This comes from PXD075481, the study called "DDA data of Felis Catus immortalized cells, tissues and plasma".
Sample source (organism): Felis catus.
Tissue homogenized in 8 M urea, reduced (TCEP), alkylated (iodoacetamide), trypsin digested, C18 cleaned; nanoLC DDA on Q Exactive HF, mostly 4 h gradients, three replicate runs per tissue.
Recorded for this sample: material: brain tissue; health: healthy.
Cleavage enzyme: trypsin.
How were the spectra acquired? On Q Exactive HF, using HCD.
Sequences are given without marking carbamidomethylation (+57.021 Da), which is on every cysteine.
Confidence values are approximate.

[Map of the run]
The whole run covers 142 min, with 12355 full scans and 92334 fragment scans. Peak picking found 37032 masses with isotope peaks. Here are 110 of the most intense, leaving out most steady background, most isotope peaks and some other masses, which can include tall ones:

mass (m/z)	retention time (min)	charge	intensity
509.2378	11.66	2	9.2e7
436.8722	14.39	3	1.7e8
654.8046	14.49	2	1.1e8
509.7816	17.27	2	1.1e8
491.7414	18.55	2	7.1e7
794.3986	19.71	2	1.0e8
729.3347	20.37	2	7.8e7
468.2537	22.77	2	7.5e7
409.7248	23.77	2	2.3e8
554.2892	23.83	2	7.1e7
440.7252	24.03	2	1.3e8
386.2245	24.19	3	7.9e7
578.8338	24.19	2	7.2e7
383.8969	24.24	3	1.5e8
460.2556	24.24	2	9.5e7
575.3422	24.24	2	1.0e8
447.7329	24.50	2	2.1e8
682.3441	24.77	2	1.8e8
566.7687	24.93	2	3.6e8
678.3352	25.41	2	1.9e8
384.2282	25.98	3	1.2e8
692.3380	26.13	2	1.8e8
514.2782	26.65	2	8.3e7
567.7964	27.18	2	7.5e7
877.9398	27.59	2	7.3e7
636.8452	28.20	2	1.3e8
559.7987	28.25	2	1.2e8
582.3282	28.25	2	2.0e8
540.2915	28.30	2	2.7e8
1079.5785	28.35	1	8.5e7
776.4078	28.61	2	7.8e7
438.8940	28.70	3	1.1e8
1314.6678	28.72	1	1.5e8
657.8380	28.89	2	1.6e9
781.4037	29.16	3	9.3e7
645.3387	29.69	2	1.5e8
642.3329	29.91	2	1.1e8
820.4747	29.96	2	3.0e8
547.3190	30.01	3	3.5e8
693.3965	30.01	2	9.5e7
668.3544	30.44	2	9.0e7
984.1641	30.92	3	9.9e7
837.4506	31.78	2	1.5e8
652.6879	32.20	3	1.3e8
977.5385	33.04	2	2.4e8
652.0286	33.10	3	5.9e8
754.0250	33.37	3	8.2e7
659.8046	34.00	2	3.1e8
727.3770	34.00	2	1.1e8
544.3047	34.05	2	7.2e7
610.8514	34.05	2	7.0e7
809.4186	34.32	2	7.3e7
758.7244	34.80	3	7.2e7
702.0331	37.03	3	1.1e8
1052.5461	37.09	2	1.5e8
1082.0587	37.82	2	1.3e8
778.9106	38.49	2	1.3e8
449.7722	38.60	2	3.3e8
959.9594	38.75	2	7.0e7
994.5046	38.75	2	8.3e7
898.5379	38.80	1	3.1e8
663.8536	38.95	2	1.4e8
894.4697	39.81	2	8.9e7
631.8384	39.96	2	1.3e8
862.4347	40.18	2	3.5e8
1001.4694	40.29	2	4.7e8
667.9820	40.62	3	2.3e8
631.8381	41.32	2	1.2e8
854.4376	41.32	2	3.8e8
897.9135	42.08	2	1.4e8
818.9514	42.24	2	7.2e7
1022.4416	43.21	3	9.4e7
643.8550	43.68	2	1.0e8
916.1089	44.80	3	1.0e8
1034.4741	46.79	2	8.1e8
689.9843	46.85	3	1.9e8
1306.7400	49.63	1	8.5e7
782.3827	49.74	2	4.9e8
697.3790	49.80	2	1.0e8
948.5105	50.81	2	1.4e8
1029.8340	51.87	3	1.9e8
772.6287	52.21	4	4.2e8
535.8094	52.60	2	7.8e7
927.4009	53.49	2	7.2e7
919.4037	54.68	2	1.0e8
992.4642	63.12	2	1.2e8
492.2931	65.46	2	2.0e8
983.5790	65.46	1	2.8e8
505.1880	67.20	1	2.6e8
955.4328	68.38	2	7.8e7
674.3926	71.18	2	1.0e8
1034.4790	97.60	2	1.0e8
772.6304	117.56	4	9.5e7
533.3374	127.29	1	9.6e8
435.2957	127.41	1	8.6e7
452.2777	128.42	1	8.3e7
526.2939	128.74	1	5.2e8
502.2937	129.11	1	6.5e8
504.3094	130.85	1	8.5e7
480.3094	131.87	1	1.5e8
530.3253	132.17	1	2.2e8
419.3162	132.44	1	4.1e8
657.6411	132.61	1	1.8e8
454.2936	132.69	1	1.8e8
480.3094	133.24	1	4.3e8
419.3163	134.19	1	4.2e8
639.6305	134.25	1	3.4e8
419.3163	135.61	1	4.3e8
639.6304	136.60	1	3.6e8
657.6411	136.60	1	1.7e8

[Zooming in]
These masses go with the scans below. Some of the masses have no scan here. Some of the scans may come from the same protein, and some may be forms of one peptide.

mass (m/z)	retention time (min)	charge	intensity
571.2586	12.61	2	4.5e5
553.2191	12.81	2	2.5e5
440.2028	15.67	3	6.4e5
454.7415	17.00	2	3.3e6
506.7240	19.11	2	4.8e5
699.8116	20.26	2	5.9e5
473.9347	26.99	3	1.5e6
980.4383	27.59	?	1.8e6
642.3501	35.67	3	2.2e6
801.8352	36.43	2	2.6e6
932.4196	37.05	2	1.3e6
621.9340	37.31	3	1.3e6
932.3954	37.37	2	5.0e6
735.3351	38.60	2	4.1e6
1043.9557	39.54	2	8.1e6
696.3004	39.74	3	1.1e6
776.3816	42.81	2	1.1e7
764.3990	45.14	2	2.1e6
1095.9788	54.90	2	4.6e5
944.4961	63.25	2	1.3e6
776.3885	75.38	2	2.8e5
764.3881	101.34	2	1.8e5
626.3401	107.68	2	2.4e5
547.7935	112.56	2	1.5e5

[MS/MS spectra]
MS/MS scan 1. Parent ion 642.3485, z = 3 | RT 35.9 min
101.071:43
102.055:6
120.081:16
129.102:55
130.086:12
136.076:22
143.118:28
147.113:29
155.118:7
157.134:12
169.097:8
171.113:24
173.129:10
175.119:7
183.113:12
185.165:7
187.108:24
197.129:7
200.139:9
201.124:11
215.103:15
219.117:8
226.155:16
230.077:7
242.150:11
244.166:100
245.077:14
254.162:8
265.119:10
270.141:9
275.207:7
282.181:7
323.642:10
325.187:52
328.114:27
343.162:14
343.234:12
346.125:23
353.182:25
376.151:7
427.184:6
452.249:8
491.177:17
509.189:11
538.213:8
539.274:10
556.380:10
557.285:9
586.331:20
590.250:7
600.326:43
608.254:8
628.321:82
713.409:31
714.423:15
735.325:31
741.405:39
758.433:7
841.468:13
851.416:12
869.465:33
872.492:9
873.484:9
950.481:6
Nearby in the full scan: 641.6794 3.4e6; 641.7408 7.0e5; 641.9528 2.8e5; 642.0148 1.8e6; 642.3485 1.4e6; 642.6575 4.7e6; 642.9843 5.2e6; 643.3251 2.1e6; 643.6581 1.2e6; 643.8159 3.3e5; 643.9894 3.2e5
Fragment matches: y(1) (147.113) | y(2) (275.207) | y(5) (556.380) | y(7) (758.433) | y(8) (872.492) | b(2) (171.113) | b(3) (242.150) | y(1)-H2O (129.102) | y(1)-NH3 (130.086) | y(7)-NH3 (741.405) | y(18)-NH3 2+ (869.465) | a(2) (143.118)
Best hit: LGAIVAVTGDGVNDSPALKK (75%); something unlisted (25%)
Source protein: a variant or close relative of Sodium/potassium-transporting ATPase subunit alpha (LOC101083636, A0ABI7YVU7), if the peptide is right

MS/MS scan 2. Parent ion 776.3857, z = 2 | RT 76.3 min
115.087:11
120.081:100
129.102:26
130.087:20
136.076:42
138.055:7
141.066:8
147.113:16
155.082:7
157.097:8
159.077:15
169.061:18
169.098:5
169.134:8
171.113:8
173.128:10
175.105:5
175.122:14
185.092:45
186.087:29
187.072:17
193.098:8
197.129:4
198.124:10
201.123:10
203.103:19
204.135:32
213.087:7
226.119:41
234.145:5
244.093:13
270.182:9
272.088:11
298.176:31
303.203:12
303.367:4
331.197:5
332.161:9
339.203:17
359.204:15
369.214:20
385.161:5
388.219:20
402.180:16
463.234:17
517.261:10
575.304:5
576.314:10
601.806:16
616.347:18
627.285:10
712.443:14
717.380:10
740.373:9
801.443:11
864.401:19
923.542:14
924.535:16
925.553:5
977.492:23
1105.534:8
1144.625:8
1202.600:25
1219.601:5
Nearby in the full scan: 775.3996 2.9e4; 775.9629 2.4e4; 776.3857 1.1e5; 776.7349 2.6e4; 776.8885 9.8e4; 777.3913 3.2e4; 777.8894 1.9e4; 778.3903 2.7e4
Fragment matches: y(1) (147.113) | y(2) (204.135) | y(3) (303.203) | y(4) (463.234) | y(5) (576.314) | y(7) (864.401) | y(8) (977.492) | y(10) (1202.600) | y(10) 2+ (601.806) | b(2) (203.103) | y(1)-H2O (129.102) | y(1)-NH3 (130.087) | b(2)-H2O (185.092) | b(3)-H2O (332.161) | a(2) (175.105) | internal-PQL (339.203) | internal-QLC (402.180) | internal-PQLCQL (740.373) | Imm-F (120.081)
Best hit: TTFPQLCQLCVGK (99%)
Source protein: Serotransferrin (TF, A0ABI7XZV6)

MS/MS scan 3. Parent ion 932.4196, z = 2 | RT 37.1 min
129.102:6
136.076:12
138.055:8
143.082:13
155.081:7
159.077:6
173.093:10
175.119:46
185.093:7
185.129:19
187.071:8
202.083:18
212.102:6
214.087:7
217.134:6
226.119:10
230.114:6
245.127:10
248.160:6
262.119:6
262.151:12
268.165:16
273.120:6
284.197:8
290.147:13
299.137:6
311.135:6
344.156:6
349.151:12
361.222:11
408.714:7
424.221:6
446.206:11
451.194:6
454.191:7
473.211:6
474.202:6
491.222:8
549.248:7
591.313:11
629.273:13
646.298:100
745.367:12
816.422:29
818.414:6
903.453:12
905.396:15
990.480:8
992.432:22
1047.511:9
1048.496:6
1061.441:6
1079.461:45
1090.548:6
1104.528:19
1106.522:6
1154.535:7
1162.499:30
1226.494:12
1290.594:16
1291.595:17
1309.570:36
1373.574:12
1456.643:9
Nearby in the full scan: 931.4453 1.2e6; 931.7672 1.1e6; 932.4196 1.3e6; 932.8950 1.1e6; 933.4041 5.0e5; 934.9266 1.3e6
Fragment matches: y(1) (175.119) | y(2) (290.147) | y(4) (549.248) | y(5) (646.298) | y(6) (745.367) | y(7) (905.396) | y(8) (992.432) | y(9) (1079.461) | y(10) (1226.494) | y(11) (1373.574) | b(2) (143.082) | b(3) (230.114) | b(4) (344.156) | b(5) (491.222) | y(2)-NH3 (273.120) | y(5)-NH3 (629.273) | y(9)-H2O (1061.441) | y(10)-CH4SO (1162.499) | y(11)-CH4SO (1309.570) | y(12)-CH4SO (1456.643) | b(3)-H2O (212.102) | b(5)-H2O (473.211) | b(5)-NH3 (474.202) | internal-AS (159.077) | internal-SN (202.083) | internal-NF (262.119) | internal-SNF (349.151)
Best hit: AASNFFM(+15.99)SSCVPCVDR (90%)
Source protein: Serotransferrin (TF, A0ABI7XZV6)
Probably co-isolated: ATLSSPSGPDLM(+15.99)SELGEGGSSPQTEVSR (3+, m/z 931.43): b(2) (173.093) | y(2) (262.151) | y(3) (361.222) | y(5) (591.313) | y(7) (816.422) | y(8) (903.453) | y(9) (990.480) | y(10) (1047.511) | y(11) (1104.528) | y(13) (1290.594)

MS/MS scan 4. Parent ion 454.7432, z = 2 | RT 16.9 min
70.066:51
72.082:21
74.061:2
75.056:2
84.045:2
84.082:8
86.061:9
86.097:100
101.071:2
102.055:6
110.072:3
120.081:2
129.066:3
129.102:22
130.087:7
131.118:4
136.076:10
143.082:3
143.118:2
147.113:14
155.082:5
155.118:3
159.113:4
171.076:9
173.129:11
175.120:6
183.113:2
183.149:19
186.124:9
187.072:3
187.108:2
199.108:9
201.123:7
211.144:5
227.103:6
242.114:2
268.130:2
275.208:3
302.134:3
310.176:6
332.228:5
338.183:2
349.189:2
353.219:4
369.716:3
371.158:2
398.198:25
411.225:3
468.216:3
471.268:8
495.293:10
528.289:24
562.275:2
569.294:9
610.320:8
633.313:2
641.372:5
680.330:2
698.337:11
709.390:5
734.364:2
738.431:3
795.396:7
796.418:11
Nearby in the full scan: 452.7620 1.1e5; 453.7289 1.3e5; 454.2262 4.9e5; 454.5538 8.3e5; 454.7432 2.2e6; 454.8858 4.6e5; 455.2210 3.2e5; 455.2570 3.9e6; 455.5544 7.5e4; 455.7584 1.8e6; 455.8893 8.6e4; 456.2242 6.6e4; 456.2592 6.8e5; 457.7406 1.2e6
Fragment matches: y(1) (147.113) | y(2) (310.176) | y(3) (411.225) | y(5) (569.294) | y(6) (698.337) | y(7) (795.396) | y(7) 2+ (398.198) | b(2) (211.144) | y(1)-H2O (129.102) | y(1)-NH3 (130.087) | y(6)-H2O (680.330) | a(2) (183.149) | internal-EG (187.072) | internal-PE-CO (199.108) | internal-PE (227.103) | Imm-P (70.066) | Imm-T (74.061) | Imm-E-H2O (84.045) | Imm-K-NH3 (84.082) | Imm-L/I (86.097) | Imm-E (102.055) | Imm-Y (136.076)
Best hit: LPEGTTYK (99%)
Source protein: Serotransferrin (TF, A0ABI7XZV6)
Probably co-isolated: LSVDYGKK (2+, m/z 455.26): b(2) (201.123) | y(2) (275.208) | y(3) (332.228) | y(4) (495.293) | y(5) (610.320) | y(6) (709.390) | y(7) (796.418)

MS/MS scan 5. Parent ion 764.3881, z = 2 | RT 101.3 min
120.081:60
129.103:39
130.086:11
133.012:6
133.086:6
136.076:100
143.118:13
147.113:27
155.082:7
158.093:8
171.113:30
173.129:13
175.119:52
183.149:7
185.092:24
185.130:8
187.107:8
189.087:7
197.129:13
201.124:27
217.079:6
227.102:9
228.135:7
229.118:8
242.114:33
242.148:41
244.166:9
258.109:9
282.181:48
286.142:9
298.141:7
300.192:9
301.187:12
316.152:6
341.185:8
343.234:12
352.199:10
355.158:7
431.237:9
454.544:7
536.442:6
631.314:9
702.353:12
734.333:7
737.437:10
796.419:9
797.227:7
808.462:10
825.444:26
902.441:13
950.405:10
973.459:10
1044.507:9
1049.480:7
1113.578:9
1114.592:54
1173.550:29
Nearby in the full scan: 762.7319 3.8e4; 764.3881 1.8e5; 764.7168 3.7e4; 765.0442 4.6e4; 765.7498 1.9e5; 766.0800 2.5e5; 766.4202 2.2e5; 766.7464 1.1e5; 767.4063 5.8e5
Fragment matches: y(1) (175.119) | y(5) (431.237) | y(7) (631.314) | y(8) (702.353) | y(10) (902.441) | y(11) (973.459) | y(12) (1044.507) | y(13) (1173.550) | b(2) (171.113) | b(3) (242.148) | y(1)-NH3 (158.093) | a(2) (143.118)
Best hit: VAALEAAAEAAEAAGGR (99%)
Source protein: Multimerin 2 (MMRN2, A0ABI7WMI4)

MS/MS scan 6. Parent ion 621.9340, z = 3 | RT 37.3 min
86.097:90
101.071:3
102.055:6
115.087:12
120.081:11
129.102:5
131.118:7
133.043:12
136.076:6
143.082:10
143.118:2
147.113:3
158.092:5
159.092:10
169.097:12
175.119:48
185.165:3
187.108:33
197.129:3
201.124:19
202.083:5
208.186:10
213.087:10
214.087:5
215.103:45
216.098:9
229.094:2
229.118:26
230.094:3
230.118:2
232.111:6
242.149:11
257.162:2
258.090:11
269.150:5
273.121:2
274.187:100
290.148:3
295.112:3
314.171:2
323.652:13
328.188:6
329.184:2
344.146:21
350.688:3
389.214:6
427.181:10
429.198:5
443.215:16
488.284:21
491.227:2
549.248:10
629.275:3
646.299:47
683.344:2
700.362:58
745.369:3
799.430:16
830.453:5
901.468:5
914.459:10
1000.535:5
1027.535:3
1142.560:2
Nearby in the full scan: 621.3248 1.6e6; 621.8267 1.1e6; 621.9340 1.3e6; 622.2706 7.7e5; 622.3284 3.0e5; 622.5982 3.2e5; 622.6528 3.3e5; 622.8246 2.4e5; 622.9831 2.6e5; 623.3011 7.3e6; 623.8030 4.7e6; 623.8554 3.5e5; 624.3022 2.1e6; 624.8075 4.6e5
The same neutral mass as scan 3, at another charge and at about the same time. Shared peaks include scan 3's b(2), b(3), b(5), y(1), y(2), y(4), y(5) and y(6).
Fragment matches: y(1) (175.119) | y(2) (290.148) | y(3) (389.214) | y(4) (549.248) | y(5) (646.299) | y(5) 2+ (323.652) | y(6) (745.369) | b(2) (143.082) | b(3) (230.118) | b(5) (491.227) | y(1)-NH3 (158.092) | y(2)-NH3 (273.121) | y(5)-NH3 (629.275) | a(2) (115.087) | Imm-F (120.081) | Imm-C(cam) (133.043)
Best hit: AASNFFM(+15.99)SSCVPCVDR (99%)
Source protein: Serotransferrin (TF, A0ABI7XZV6)
Probably co-isolated: VDIDVPDVDVR (2+, m/z 621.32): b(2) (215.103) | y(2) (274.187) | b(3) (328.188) | b(4) (443.215) | y(4) (488.284) | y(6) (700.362) | y(7) (799.430) | y(8) (914.459)

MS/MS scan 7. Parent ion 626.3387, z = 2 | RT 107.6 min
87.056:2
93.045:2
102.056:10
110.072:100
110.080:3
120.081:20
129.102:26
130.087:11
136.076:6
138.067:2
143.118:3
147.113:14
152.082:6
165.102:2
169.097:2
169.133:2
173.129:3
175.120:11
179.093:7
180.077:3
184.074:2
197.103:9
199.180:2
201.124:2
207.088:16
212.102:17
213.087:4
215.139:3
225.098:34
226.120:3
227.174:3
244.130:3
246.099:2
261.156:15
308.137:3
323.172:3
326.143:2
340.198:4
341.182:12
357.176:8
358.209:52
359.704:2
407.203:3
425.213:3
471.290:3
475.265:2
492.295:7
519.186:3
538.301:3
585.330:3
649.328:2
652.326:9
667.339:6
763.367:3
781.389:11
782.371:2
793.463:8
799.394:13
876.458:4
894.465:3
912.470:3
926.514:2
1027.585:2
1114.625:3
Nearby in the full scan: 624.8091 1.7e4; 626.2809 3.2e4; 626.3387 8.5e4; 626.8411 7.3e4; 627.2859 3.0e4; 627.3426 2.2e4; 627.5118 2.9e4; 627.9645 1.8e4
Fragment matches: y(1) (147.113) | y(2) (261.156) | y(3) (358.209) | y(4) (471.290) | y(5) (585.330) | y(8) (926.514) | y(9) (1027.585) | y(10) (1114.625) | b(2) (225.098) | b(3) (326.143) | b(4) (425.213) | b(5) (538.301) | b(6) (667.339) | b(7) (781.389) | b(8) (894.465) | y(1)-H2O (129.102) | y(1)-NH3 (130.087) | y(2)-NH3 (244.130) | y(3)-H2O (340.198) | y(3)-NH3 (341.182) | b(2)-H2O (207.088) | b(3)-H2O (308.137) | b(4)-H2O (407.203) | b(6)-H2O (649.328) | b(7)-H2O (763.367) | b(8)-H2O (876.458) | a(2) (197.103) | internal-TV-CO (173.129) | internal-TV (201.124) | internal-PN (212.102) | internal-LEN (357.176) | Imm-N (87.056) | Imm-E (102.056) | Imm-H (110.072)
Best hit: HSTVLENLPNK (99%)
Source protein: Serotransferrin (TF, A0ABI7XZV6)

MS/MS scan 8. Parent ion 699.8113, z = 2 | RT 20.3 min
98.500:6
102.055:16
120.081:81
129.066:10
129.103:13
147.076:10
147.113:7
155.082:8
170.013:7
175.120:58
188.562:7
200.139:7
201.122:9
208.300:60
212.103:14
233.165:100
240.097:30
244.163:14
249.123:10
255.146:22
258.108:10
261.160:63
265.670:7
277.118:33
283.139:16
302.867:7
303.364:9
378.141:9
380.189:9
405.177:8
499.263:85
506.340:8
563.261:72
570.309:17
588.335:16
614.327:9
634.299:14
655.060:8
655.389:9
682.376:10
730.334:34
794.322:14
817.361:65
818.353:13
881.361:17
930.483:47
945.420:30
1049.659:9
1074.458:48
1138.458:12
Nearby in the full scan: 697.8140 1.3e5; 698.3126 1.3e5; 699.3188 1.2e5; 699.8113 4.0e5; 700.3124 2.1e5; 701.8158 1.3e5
Fragment matches: y(1) (175.120) | y(5) (563.261) | y(6) (634.299) | y(7) (794.322) | y(8) (881.361) | y(10) (1138.458) | b(2) (261.160) | y(5)-CH4SO (499.263) | y(7)-CH4SO (730.334) | y(8)-CH4SO (817.361) | y(9)-CH4SO (945.420) | y(10)-CH4SO (1074.458) | b(7)-H2O (818.353) | a(2) (233.165) | internal-FEQ (405.177) | Imm-E (102.055) | Imm-F (120.081)
Best hit: IFEQSCAPGSM(+15.99)R (99%)
Source protein: Serotransferrin (TF, A0ABI7XZV6)

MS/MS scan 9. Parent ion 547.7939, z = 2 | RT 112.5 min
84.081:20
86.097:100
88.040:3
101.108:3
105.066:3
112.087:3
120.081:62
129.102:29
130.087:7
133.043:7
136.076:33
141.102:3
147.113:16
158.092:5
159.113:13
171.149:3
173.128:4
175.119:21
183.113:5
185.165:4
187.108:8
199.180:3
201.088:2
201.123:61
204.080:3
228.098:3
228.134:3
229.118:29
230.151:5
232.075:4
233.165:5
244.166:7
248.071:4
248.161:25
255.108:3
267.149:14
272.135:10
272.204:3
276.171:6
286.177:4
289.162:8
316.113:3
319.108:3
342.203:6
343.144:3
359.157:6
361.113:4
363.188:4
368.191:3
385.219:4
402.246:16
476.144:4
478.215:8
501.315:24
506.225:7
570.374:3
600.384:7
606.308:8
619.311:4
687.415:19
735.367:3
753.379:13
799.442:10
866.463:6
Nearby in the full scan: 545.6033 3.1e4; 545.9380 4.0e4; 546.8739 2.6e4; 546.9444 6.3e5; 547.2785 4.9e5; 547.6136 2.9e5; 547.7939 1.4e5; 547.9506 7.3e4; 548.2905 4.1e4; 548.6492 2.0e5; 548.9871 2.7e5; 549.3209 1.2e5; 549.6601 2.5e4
Fragment matches: y(1) (147.113) | y(2) (248.161) | y(3) (363.188) | y(4) (478.215) | y(5) (606.308) | y(6) (753.379) | y(7) (866.463) | b(2) (229.118) | b(3) (342.203) | y(1)-H2O (129.102) | y(1)-NH3 (130.087) | y(2)-H2O (230.151) | y(6)-H2O (735.367) | y(6)-H2O 2+ (368.191) | a(1) (88.040) | a(2) (201.123) | internal-FK (276.171) | internal-KDD (359.157) | internal-FKDD (506.225) | Imm-K-NH3 (84.081) | Imm-L/I (86.097) | Imm-K (101.108) | Imm-F (120.081)
Best hit: DLLFKDDTK (99%)
Source protein: Serotransferrin (TF, A0ABI7XZV6)
Probably co-isolated: LSCAEDYLSVVLNR (3+, m/z 546.94): y(1) (175.119) | y(2) (289.162) | y(3) (402.246) | y(4) (501.315) | y(5) (600.384) | y(6) (687.415)

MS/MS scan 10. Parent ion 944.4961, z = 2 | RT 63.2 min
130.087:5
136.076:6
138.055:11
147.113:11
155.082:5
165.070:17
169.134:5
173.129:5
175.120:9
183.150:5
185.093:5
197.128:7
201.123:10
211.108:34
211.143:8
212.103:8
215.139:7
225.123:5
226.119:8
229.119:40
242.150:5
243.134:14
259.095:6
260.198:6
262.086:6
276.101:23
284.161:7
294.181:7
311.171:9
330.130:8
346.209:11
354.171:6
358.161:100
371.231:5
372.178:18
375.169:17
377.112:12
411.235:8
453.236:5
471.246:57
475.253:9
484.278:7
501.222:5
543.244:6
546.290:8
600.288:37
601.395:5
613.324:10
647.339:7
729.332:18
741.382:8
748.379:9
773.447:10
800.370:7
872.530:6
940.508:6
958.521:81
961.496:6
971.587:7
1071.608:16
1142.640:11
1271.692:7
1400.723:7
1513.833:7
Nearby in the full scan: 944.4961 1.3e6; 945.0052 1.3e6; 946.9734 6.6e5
Fragment matches: y(1) (147.113) | y(2) (260.198) | y(5) (601.395) | y(7) (773.447) | y(9) (971.587) | y(14) (1513.833) | b(2) (276.101) | b(3) (375.169) | y(1)-NH3 (130.087) | y(3)-H2O (371.231) | b(2)-CH4SO (212.103) | b(3)-CH4SO (311.171)
Best hit: M(+15.99)QVNAEEVVVGDLVEIK (90%)
Source protein: Sodium/potassium-transporting ATPase subunit alpha (LOC101083636, A0ABI7YVU7)

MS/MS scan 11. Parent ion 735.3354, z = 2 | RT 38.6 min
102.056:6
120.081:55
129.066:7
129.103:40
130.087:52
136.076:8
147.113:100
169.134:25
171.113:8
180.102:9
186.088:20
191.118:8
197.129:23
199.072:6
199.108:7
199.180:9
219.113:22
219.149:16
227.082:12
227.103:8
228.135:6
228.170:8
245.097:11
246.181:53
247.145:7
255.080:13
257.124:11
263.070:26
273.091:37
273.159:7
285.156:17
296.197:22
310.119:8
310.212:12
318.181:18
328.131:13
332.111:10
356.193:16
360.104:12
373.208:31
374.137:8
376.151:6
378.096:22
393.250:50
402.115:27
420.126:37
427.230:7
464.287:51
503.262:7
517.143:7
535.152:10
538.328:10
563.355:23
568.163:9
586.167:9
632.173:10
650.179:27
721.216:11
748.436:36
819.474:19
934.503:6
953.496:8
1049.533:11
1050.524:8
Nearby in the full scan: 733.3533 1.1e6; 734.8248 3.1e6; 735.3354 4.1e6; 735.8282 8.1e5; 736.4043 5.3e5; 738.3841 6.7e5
Fragment matches: y(1) (147.113) | y(2) (246.181) | y(3) (393.250) | y(4) (464.287) | y(5) (563.355) | y(7) (748.436) | y(8) (819.474) | y(9) (934.503) | y(10) (1049.533) | y(1)-H2O (129.103) | y(1)-NH3 (130.087) | y(2)-H2O (228.170) | internal-AGQ (257.124) | internal-GQV (285.156) | internal-VAF (318.181) | internal-AGQV (356.193) | internal-LM(+15.99)D (376.151) | internal-M(+15.99)DD (378.096) | Imm-F (120.081)
Best hit: CLM(+15.99)DDAGQVAFVK (99%)
Source protein: Serotransferrin (TF, A0ABI7XZV6)

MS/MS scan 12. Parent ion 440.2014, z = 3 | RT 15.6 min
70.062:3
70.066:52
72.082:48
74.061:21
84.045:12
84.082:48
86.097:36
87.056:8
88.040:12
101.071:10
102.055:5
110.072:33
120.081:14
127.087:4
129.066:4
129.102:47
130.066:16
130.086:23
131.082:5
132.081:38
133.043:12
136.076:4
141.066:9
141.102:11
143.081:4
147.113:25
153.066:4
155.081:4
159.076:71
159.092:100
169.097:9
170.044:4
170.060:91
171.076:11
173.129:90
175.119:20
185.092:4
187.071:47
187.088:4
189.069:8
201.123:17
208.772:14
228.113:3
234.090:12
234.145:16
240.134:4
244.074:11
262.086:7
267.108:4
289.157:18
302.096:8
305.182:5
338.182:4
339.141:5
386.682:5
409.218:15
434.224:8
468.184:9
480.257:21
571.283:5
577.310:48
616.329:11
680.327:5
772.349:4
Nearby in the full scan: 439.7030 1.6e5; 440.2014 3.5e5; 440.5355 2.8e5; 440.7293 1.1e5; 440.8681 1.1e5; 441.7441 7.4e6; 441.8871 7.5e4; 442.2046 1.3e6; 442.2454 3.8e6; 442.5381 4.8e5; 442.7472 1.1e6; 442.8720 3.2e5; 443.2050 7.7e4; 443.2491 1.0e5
Fragment matches: y(1) (147.113) | y(1) 2+ (74.061) | y(2) (234.145) | y(3) (305.182) | y(4) (434.224) | y(5) (571.283) | y(7) 2+ (386.682) | y(1)-H2O (129.102) | y(1)-NH3 (130.086) | internal-SNH (339.141) | internal-SNHE (468.184) | Imm-V (72.082) | Imm-E-H2O (84.045) | Imm-K-NH3 (84.082) | Imm-N (87.056) | Imm-E (102.055) | Imm-H (110.072) | Imm-C(cam) (133.043) | Imm-W (159.092)
Best hit: WCTVSNHEASK (99%)
Source protein: Serotransferrin (TF, A0ABI7XZV6)
Probably co-isolated: DADPAAYR (2+, m/z 439.70): y(1) (175.119) | b(2) (187.071) | b(3) (302.096) | y(2) (338.182) | y(3) (409.218) | y(4) (480.257) | y(5) (577.310)

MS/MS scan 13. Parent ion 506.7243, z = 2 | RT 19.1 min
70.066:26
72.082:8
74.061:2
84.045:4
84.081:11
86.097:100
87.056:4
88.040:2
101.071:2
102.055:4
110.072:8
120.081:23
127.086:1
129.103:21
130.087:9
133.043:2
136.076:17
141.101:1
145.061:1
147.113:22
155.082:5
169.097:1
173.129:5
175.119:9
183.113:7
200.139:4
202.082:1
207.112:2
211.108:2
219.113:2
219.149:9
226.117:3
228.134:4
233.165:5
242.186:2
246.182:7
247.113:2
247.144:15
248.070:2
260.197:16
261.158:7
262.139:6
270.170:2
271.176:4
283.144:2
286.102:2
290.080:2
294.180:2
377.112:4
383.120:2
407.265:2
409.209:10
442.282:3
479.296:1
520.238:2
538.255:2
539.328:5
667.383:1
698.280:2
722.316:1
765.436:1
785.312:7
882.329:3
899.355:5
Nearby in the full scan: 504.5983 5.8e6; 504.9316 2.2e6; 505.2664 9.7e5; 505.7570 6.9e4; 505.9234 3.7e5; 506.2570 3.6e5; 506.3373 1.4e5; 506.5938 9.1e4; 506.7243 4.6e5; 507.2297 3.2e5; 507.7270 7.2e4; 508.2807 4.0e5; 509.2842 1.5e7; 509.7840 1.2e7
Fragment matches: y(1) (147.113) | y(2) (262.139) | y(3) (409.209) | y(4) (538.255) | y(5) (698.280) | y(6) (785.312) | y(7) (899.355) | b(2) (228.134) | y(1)-H2O (129.103) | y(1)-NH3 (130.087) | y(4)-H2O (520.238) | y(7)-NH3 (882.329) | b(2)-NH3 (211.108) | a(2) (200.139) | internal-NS (202.082) | internal-SC (248.070) | internal-CE (290.080) | internal-SCE (377.112) | Imm-E-H2O (84.045) | Imm-K-NH3 (84.081) | Imm-L/I (86.097) | Imm-N (87.056) | Imm-D (88.040) | Imm-E (102.055) | Imm-F (120.081) | Imm-C(cam) (133.043)
Best hit: INSCEFDK (99%)
Source protein: Serotransferrin (TF, A0ABI7XZV6)

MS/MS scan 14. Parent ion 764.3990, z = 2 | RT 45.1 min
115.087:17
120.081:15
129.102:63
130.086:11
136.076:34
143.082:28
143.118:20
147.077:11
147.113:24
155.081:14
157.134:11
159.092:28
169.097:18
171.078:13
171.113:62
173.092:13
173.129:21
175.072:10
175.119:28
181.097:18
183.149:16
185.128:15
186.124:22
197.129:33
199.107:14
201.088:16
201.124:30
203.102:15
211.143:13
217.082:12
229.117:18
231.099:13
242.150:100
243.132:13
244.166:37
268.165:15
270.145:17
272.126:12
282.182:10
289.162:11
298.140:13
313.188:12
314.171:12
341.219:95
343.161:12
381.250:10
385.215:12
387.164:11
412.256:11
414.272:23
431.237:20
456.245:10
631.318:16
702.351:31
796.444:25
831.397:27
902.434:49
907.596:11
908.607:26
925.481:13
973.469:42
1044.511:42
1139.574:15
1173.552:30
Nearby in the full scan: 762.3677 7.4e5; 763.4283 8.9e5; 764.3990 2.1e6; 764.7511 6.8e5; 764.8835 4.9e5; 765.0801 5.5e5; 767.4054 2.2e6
The same precursor as scan 5, but 56 min earlier. Shared peaks include that scan's y(1), y(5), y(7), y(8), y(10), y(11), y(12) and y(13).
Fragment matches: y(1) (175.119) | y(3) (289.162) | y(5) (431.237) | y(7) (631.318) | y(8) (702.351) | y(9) (831.397) | y(10) (902.434) | y(11) (973.469) | y(12) (1044.511) | y(13) (1173.552) | b(2) (171.113) | b(3) (242.150) | a(2) (143.118) | internal-EAA (272.126) | internal-ALE (314.171) | internal-EAAA (343.161)
Best hit: VAALEAAAEAAEAAGGR (99%)
Source protein: Multimerin 2 (MMRN2, A0ABI7WMI4)

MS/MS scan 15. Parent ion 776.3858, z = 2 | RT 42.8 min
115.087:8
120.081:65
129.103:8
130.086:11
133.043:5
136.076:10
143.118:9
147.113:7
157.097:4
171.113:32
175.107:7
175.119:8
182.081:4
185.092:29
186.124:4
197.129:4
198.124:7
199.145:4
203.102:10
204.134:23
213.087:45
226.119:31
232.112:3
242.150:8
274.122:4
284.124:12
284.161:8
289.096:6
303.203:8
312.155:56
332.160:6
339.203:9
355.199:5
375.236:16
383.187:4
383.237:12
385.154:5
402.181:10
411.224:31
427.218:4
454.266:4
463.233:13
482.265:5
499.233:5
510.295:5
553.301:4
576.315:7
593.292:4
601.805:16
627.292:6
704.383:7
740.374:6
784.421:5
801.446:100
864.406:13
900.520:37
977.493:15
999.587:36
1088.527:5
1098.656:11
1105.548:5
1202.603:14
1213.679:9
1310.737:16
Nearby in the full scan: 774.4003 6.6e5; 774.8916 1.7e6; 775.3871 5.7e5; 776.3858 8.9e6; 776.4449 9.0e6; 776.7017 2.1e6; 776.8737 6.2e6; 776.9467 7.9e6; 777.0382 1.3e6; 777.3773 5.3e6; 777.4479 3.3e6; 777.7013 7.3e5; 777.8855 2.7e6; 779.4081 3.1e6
Same precursor as scan 2, but 33 min earlier. Recurring here: scan 2's y(2), y(3), y(4), y(5), y(7), y(8), y(10) and y(10) 2+.
Fragment matches: y(1) (147.113) | y(2) (204.134) | y(3) (303.203) | y(4) (463.233) | y(5) (576.315) | y(6) (704.383) | y(7) (864.406) | y(8) (977.493) | y(9) (1105.548) | y(10) (1202.603) | y(10) 2+ (601.805) | b(2) (203.102) | y(1)-H2O (129.103) | y(1)-NH3 (130.086) | y(2)-H2O (186.124) | y(9)-NH3 (1088.527) | y(10)-NH3 2+ (593.292) | b(2)-H2O (185.092) | b(3)-H2O (332.160) | a(2) (175.107) | internal-QLC (402.181) | internal-PQLC (499.233) | internal-PQLCQ (627.292) | internal-PQLCQL (740.374) | Imm-F (120.081) | Imm-C(cam) (133.043)
Best hit: TTFPQLCQLCVGK (99%)
Source protein: Serotransferrin (TF, A0ABI7XZV6)
Probably co-isolated: VAAPDVVVPTLDTVR (2+, m/z 776.45): b(2) (171.113) | y(1) (175.119) | b(3) (242.150) | b(4) (339.203) | y(3) (375.236) | b(6) (553.301) | y(7) (801.446) | y(8) (900.520) | y(9) (999.587) | y(10) (1098.656) | y(11) (1213.679) | y(12) (1310.737)

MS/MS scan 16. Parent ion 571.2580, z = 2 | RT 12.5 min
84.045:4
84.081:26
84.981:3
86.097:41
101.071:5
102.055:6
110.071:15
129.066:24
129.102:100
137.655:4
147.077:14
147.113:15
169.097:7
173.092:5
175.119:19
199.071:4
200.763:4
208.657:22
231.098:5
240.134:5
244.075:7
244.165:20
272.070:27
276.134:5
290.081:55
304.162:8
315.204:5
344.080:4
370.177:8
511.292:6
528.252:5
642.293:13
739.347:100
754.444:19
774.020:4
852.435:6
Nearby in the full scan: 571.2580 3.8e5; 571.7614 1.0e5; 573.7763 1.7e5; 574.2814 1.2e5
Fragment matches: y(1) (175.119) | y(2) (304.162) | y(4) (528.252) | y(5) (642.293) | y(6) (739.347) | y(6) 2+ (370.177) | y(7) (852.435) | b(2) (290.081) | b(2)-H2O (272.070) | a(1) (102.055) | Imm-E-H2O (84.045) | Imm-L/I (86.097) | Imm-H (110.071)
Best hit: ECIPNSHER (99%)
Source protein: Serotransferrin (TF, A0ABI7XZV6)

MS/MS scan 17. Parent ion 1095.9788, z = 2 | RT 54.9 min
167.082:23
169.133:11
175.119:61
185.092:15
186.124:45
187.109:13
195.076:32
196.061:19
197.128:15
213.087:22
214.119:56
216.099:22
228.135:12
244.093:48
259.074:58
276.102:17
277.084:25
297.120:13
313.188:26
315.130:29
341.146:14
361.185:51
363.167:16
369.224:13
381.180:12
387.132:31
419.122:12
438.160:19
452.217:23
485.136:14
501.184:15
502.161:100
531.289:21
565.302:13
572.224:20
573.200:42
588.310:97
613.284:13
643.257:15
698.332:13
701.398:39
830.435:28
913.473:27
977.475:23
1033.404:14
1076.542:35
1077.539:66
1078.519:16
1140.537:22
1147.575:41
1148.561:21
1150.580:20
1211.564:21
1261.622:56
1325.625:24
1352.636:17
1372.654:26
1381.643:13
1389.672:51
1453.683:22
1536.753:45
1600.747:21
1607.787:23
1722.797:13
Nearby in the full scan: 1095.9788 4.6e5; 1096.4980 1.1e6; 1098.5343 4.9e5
Fragment matches: y(1) (175.119) | y(3) (361.185) | y(5) (531.289) | y(6) (588.310) | y(7) (701.398) | y(8) (830.435) | y(9) (977.475) | y(10) (1140.537) | y(11) (1211.564) | y(12) (1325.625) | y(13) (1453.683) | y(14) (1600.747) | b(2) (277.084) | y(9)-CH4SO (913.473) | y(10)-CH4SO (1076.542) | y(11)-CH4SO (1147.575) | y(12)-CH4SO (1261.622) | y(13)-CH4SO (1389.672) | y(14)-CH4SO (1536.753) | y(15)-CH4SO (1607.787) | b(2)-CH4SO (213.087) | b(2)-H2O (259.074) | b(3)-CH4SO (341.146) | b(3)-H2O (387.132) | b(4)-H2O (502.161) | b(5)-H2O (573.200) | b(9)-H2O (1033.404) | internal-LGG (228.135) | internal-QDA (315.130)
Best hit: EM(+15.99)QDAFQNAYM(+15.99)ELGGLGER (99%)
Source protein: a variant or close relative of Sodium/potassium-transporting ATPase subunit alpha (LOC101083636, A0ABI7YVU7)

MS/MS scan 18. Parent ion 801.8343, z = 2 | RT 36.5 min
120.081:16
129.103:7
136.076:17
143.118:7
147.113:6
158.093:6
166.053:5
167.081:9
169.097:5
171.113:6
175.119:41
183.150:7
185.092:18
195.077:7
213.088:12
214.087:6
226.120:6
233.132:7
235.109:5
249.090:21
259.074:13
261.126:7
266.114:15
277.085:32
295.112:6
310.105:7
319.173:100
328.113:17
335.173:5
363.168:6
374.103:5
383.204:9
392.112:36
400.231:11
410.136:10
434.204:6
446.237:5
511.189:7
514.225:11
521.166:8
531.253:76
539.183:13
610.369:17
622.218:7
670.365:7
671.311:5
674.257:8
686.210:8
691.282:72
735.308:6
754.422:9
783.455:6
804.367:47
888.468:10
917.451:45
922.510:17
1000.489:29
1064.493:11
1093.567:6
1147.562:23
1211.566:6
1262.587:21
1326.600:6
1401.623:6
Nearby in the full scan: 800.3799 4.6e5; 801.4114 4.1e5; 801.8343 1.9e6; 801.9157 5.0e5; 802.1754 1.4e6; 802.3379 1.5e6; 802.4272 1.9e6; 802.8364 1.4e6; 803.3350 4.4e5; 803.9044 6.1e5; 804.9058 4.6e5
Fragment matches: y(1) (175.119) | y(3) (319.173) | y(4) (434.204) | y(5) (531.253) | y(6) (691.282) | y(7) (804.367) | y(8) (917.451) | y(9) (1064.493) | y(10) (1211.566) | b(2) (277.085) | b(3) (392.112) | b(4) (539.183) | b(5) (686.210) | y(1)-NH3 (158.093) | y(5)-NH3 (514.225) | y(6)-NH3 (674.257) | y(9)-CH4SO (1000.489) | y(10)-CH4SO (1147.562) | y(11)-CH4SO (1262.587) | b(2)-CH4SO (213.088) | b(2)-H2O (259.074) | b(3)-CH4SO (328.113) | b(3)-H2O (374.103) | b(4)-H2O (521.166) | b(5)-CH4SO (622.218) | a(2) (249.090) | a(4) (511.189) | internal-M(+15.99)L-CO (233.132) | internal-M(+15.99)L (261.126) | internal-FM(+15.99) (295.112) | internal-DFM(+15.99) (410.136) | Imm-F (120.081)
Best hit: M(+15.99)EDFM(+15.99)LLCPDGSR (99%)
Source protein: Serotransferrin (TF, A0ABI7XZV6)

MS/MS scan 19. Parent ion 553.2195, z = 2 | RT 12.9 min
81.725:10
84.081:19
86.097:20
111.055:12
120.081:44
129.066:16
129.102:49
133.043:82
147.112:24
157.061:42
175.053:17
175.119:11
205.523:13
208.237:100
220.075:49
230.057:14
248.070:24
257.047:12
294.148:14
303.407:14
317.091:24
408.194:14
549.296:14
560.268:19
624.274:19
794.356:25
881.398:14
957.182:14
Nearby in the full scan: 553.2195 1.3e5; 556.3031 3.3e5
Fragment matches: y(1) (147.112) | y(2) (294.148) | y(3) (408.194) | y(5) (624.274) | b(2) (248.070) | y(1)-H2O (129.102) | y(5)-CH4SO (560.268) | y(8)-CH4SO (881.398) | b(2)-H2O (230.057) | b(3)-H2O (317.091) | a(1) (133.043) | a(2) (220.075) | Imm-K-NH3 (84.081) | Imm-F (120.081)
Best hit: CSSFSENM(+15.99)K (99%)
Source protein: Serotransferrin (TF, A0ABI7XZV6)

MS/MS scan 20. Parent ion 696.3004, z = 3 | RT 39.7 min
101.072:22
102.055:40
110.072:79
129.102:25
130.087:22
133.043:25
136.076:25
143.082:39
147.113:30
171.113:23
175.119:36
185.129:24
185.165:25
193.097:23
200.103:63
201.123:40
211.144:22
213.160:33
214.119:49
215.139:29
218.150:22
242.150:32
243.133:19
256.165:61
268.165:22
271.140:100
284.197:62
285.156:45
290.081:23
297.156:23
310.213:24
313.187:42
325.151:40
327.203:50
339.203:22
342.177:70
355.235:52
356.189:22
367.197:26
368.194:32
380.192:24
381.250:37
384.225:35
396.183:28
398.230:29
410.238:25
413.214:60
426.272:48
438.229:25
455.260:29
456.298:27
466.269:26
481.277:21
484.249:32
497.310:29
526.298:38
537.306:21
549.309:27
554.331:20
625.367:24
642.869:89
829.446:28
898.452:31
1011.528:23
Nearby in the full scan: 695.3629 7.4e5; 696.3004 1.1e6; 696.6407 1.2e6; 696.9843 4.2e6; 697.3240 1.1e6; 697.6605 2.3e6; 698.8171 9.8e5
Fragment matches: y(1) (147.113) | y(2) (218.150) | y(5) (549.309) | b(2) (243.133) | y(1)-H2O (129.102) | y(1)-NH3 (130.087) | y(2)-NH3 (201.123) | a(2) (215.139) | Imm-E (102.055) | Imm-C(cam) (133.043)
Best hit: IECETAESTEDCIAM(+15.99)IAK (60%); something unlisted (40%)
Source protein: Serotransferrin (TF, A0ABI7XZV6), if the peptide is right

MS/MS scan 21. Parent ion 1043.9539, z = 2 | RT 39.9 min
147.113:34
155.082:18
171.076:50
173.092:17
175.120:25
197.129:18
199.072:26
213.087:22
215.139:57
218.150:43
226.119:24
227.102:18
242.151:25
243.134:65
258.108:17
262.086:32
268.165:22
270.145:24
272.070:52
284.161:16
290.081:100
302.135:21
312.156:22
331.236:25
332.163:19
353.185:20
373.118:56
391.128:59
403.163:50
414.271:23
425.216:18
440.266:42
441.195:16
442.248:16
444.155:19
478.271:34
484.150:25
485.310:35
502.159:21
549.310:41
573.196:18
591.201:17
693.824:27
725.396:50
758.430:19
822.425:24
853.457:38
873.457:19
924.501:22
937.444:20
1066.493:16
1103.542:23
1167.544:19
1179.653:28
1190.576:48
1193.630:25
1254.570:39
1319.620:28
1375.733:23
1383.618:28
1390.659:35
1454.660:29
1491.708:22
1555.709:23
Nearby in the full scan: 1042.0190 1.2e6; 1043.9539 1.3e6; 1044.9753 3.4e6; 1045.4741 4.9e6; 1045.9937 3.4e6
Fragment matches: y(1) (147.113) | y(2) (218.150) | y(3) (331.236) | y(4) (478.271) | y(5) (549.310) | y(7) (822.425) | y(8) (937.444) | y(9) (1066.493) | y(10) (1167.544) | y(11) (1254.570) | y(12) (1383.618) | y(13) (1454.660) | y(14) (1555.709) | b(2) (243.134) | b(3) (403.163) | y(4)-CH4SO (414.271) | y(5)-CH4SO (485.310) | y(7)-CH4SO (758.430) | y(8)-CH4SO (873.457) | y(10)-CH4SO (1103.542) | y(11)-CH4SO (1190.576) | y(12)-CH4SO (1319.620) | y(13)-CH4SO (1390.659) | y(14)-CH4SO (1491.708) | a(2) (215.139) | internal-ETA (302.135) | internal-IAM(+15.99) (332.163) | internal-CET-H2O (373.118) | internal-CET (391.128)
Best hit: IECETAESTEDCIAM(+15.99)IAK (99%)
Source protein: Serotransferrin (TF, A0ABI7XZV6)

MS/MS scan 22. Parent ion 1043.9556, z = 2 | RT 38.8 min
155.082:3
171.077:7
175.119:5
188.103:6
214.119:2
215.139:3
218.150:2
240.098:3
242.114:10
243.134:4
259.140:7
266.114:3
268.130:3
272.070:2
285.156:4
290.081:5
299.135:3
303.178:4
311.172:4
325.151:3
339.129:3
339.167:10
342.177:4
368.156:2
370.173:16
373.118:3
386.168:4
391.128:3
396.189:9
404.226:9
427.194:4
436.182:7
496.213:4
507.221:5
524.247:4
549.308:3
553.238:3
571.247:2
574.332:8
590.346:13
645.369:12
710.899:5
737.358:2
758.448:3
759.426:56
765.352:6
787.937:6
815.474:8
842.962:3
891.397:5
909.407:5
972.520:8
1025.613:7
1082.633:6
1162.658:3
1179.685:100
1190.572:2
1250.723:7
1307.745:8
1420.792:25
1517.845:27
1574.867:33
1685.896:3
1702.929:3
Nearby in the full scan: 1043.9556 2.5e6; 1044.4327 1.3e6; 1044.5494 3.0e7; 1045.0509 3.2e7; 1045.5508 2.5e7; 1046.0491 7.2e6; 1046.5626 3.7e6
Same precursor as scan 21. Shared peaks include that scan's b(2), y(2) and y(5).
Fragment matches: y(2) (218.150) | y(5) (549.308) | b(2) (243.134) | y(6)-NH3 (645.369) | y(11)-CH4SO (1190.572) | a(2) (215.139)
Best hit: IECETAESTEDCIAM(+15.99)IAK (60%); something unlisted (40%)
Source protein: Serotransferrin (TF, A0ABI7XZV6), if the peptide is right

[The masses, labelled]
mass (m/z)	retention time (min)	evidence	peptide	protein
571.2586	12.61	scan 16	ECIPNSHER	Serotransferrin (A0ABI7XZV6)
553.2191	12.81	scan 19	CSSFSENM(+15.99)K	Serotransferrin (A0ABI7XZV6)
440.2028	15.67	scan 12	WCTVSNHEASK	Serotransferrin (A0ABI7XZV6)
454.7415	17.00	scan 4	LPEGTTYK	Serotransferrin (A0ABI7XZV6)
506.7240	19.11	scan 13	INSCEFDK	Serotransferrin (A0ABI7XZV6)
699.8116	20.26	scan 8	IFEQSCAPGSM(+15.99)R	Serotransferrin (A0ABI7XZV6)
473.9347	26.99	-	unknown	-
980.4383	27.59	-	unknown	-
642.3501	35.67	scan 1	LGAIVAVTGDGVNDSPALKK (uncertain)	a variant or close relative of Sodium/potassium-transporting ATPase subunit alpha (A0ABI7YVU7), if the peptide is right
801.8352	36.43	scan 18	M(+15.99)EDFM(+15.99)LLCPDGSR	Serotransferrin (A0ABI7XZV6)
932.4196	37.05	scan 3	AASNFFM(+15.99)SSCVPCVDR	Serotransferrin (A0ABI7XZV6)
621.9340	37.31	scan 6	AASNFFM(+15.99)SSCVPCVDR	Serotransferrin (A0ABI7XZV6)
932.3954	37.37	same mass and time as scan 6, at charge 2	AASNFFM(+15.99)SSCVPCVDR	Serotransferrin (A0ABI7XZV6)
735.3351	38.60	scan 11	CLM(+15.99)DDAGQVAFVK	Serotransferrin (A0ABI7XZV6)
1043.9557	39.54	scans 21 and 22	IECETAESTEDCIAM(+15.99)IAK	Serotransferrin (A0ABI7XZV6)
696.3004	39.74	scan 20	IECETAESTEDCIAM(+15.99)IAK (uncertain)	Serotransferrin (A0ABI7XZV6), if the peptide is right
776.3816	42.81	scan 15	TTFPQLCQLCVGK	Serotransferrin (A0ABI7XZV6)
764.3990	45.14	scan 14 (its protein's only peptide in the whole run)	VAALEAAAEAAEAAGGR	MMRN2 (rests on one peptide)
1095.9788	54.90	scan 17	EM(+15.99)QDAFQNAYM(+15.99)ELGGLGER	a variant or close relative of Sodium/potassium-transporting ATPase subunit alpha (A0ABI7YVU7)
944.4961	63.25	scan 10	M(+15.99)QVNAEEVVVGDLVEIK	Sodium/potassium-transporting ATPase subunit alpha (A0ABI7YVU7)
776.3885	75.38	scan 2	TTFPQLCQLCVGK	Serotransferrin (A0ABI7XZV6)
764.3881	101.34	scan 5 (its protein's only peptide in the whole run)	VAALEAAAEAAEAAGGR	MMRN2 (rests on one peptide)
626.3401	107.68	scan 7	HSTVLENLPNK	Serotransferrin (A0ABI7XZV6)
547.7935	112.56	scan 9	DLLFKDDTK	Serotransferrin (A0ABI7XZV6)

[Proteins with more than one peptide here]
- Scans 2, 3, 4, 6, 7, 8, 9, 11, 12, 13, 15, 16, 18, 19 and 21: 13 peptides of Serotransferrin (TF, A0ABI7XZV6). These scans cover residues 28-47, 168-196, 218-241, 390-407, 497-516, 534-542, 585-597, 657-665 and 670-677 of its 708 residues. Scans 20 and 22 may belong here too.
- Scans 10 and 17: 2 peptides of Sodium/potassium-transporting ATPase subunit alpha (LOC101083636, A0ABI7YVU7) or of its close relatives. Scan 1 may belong here too.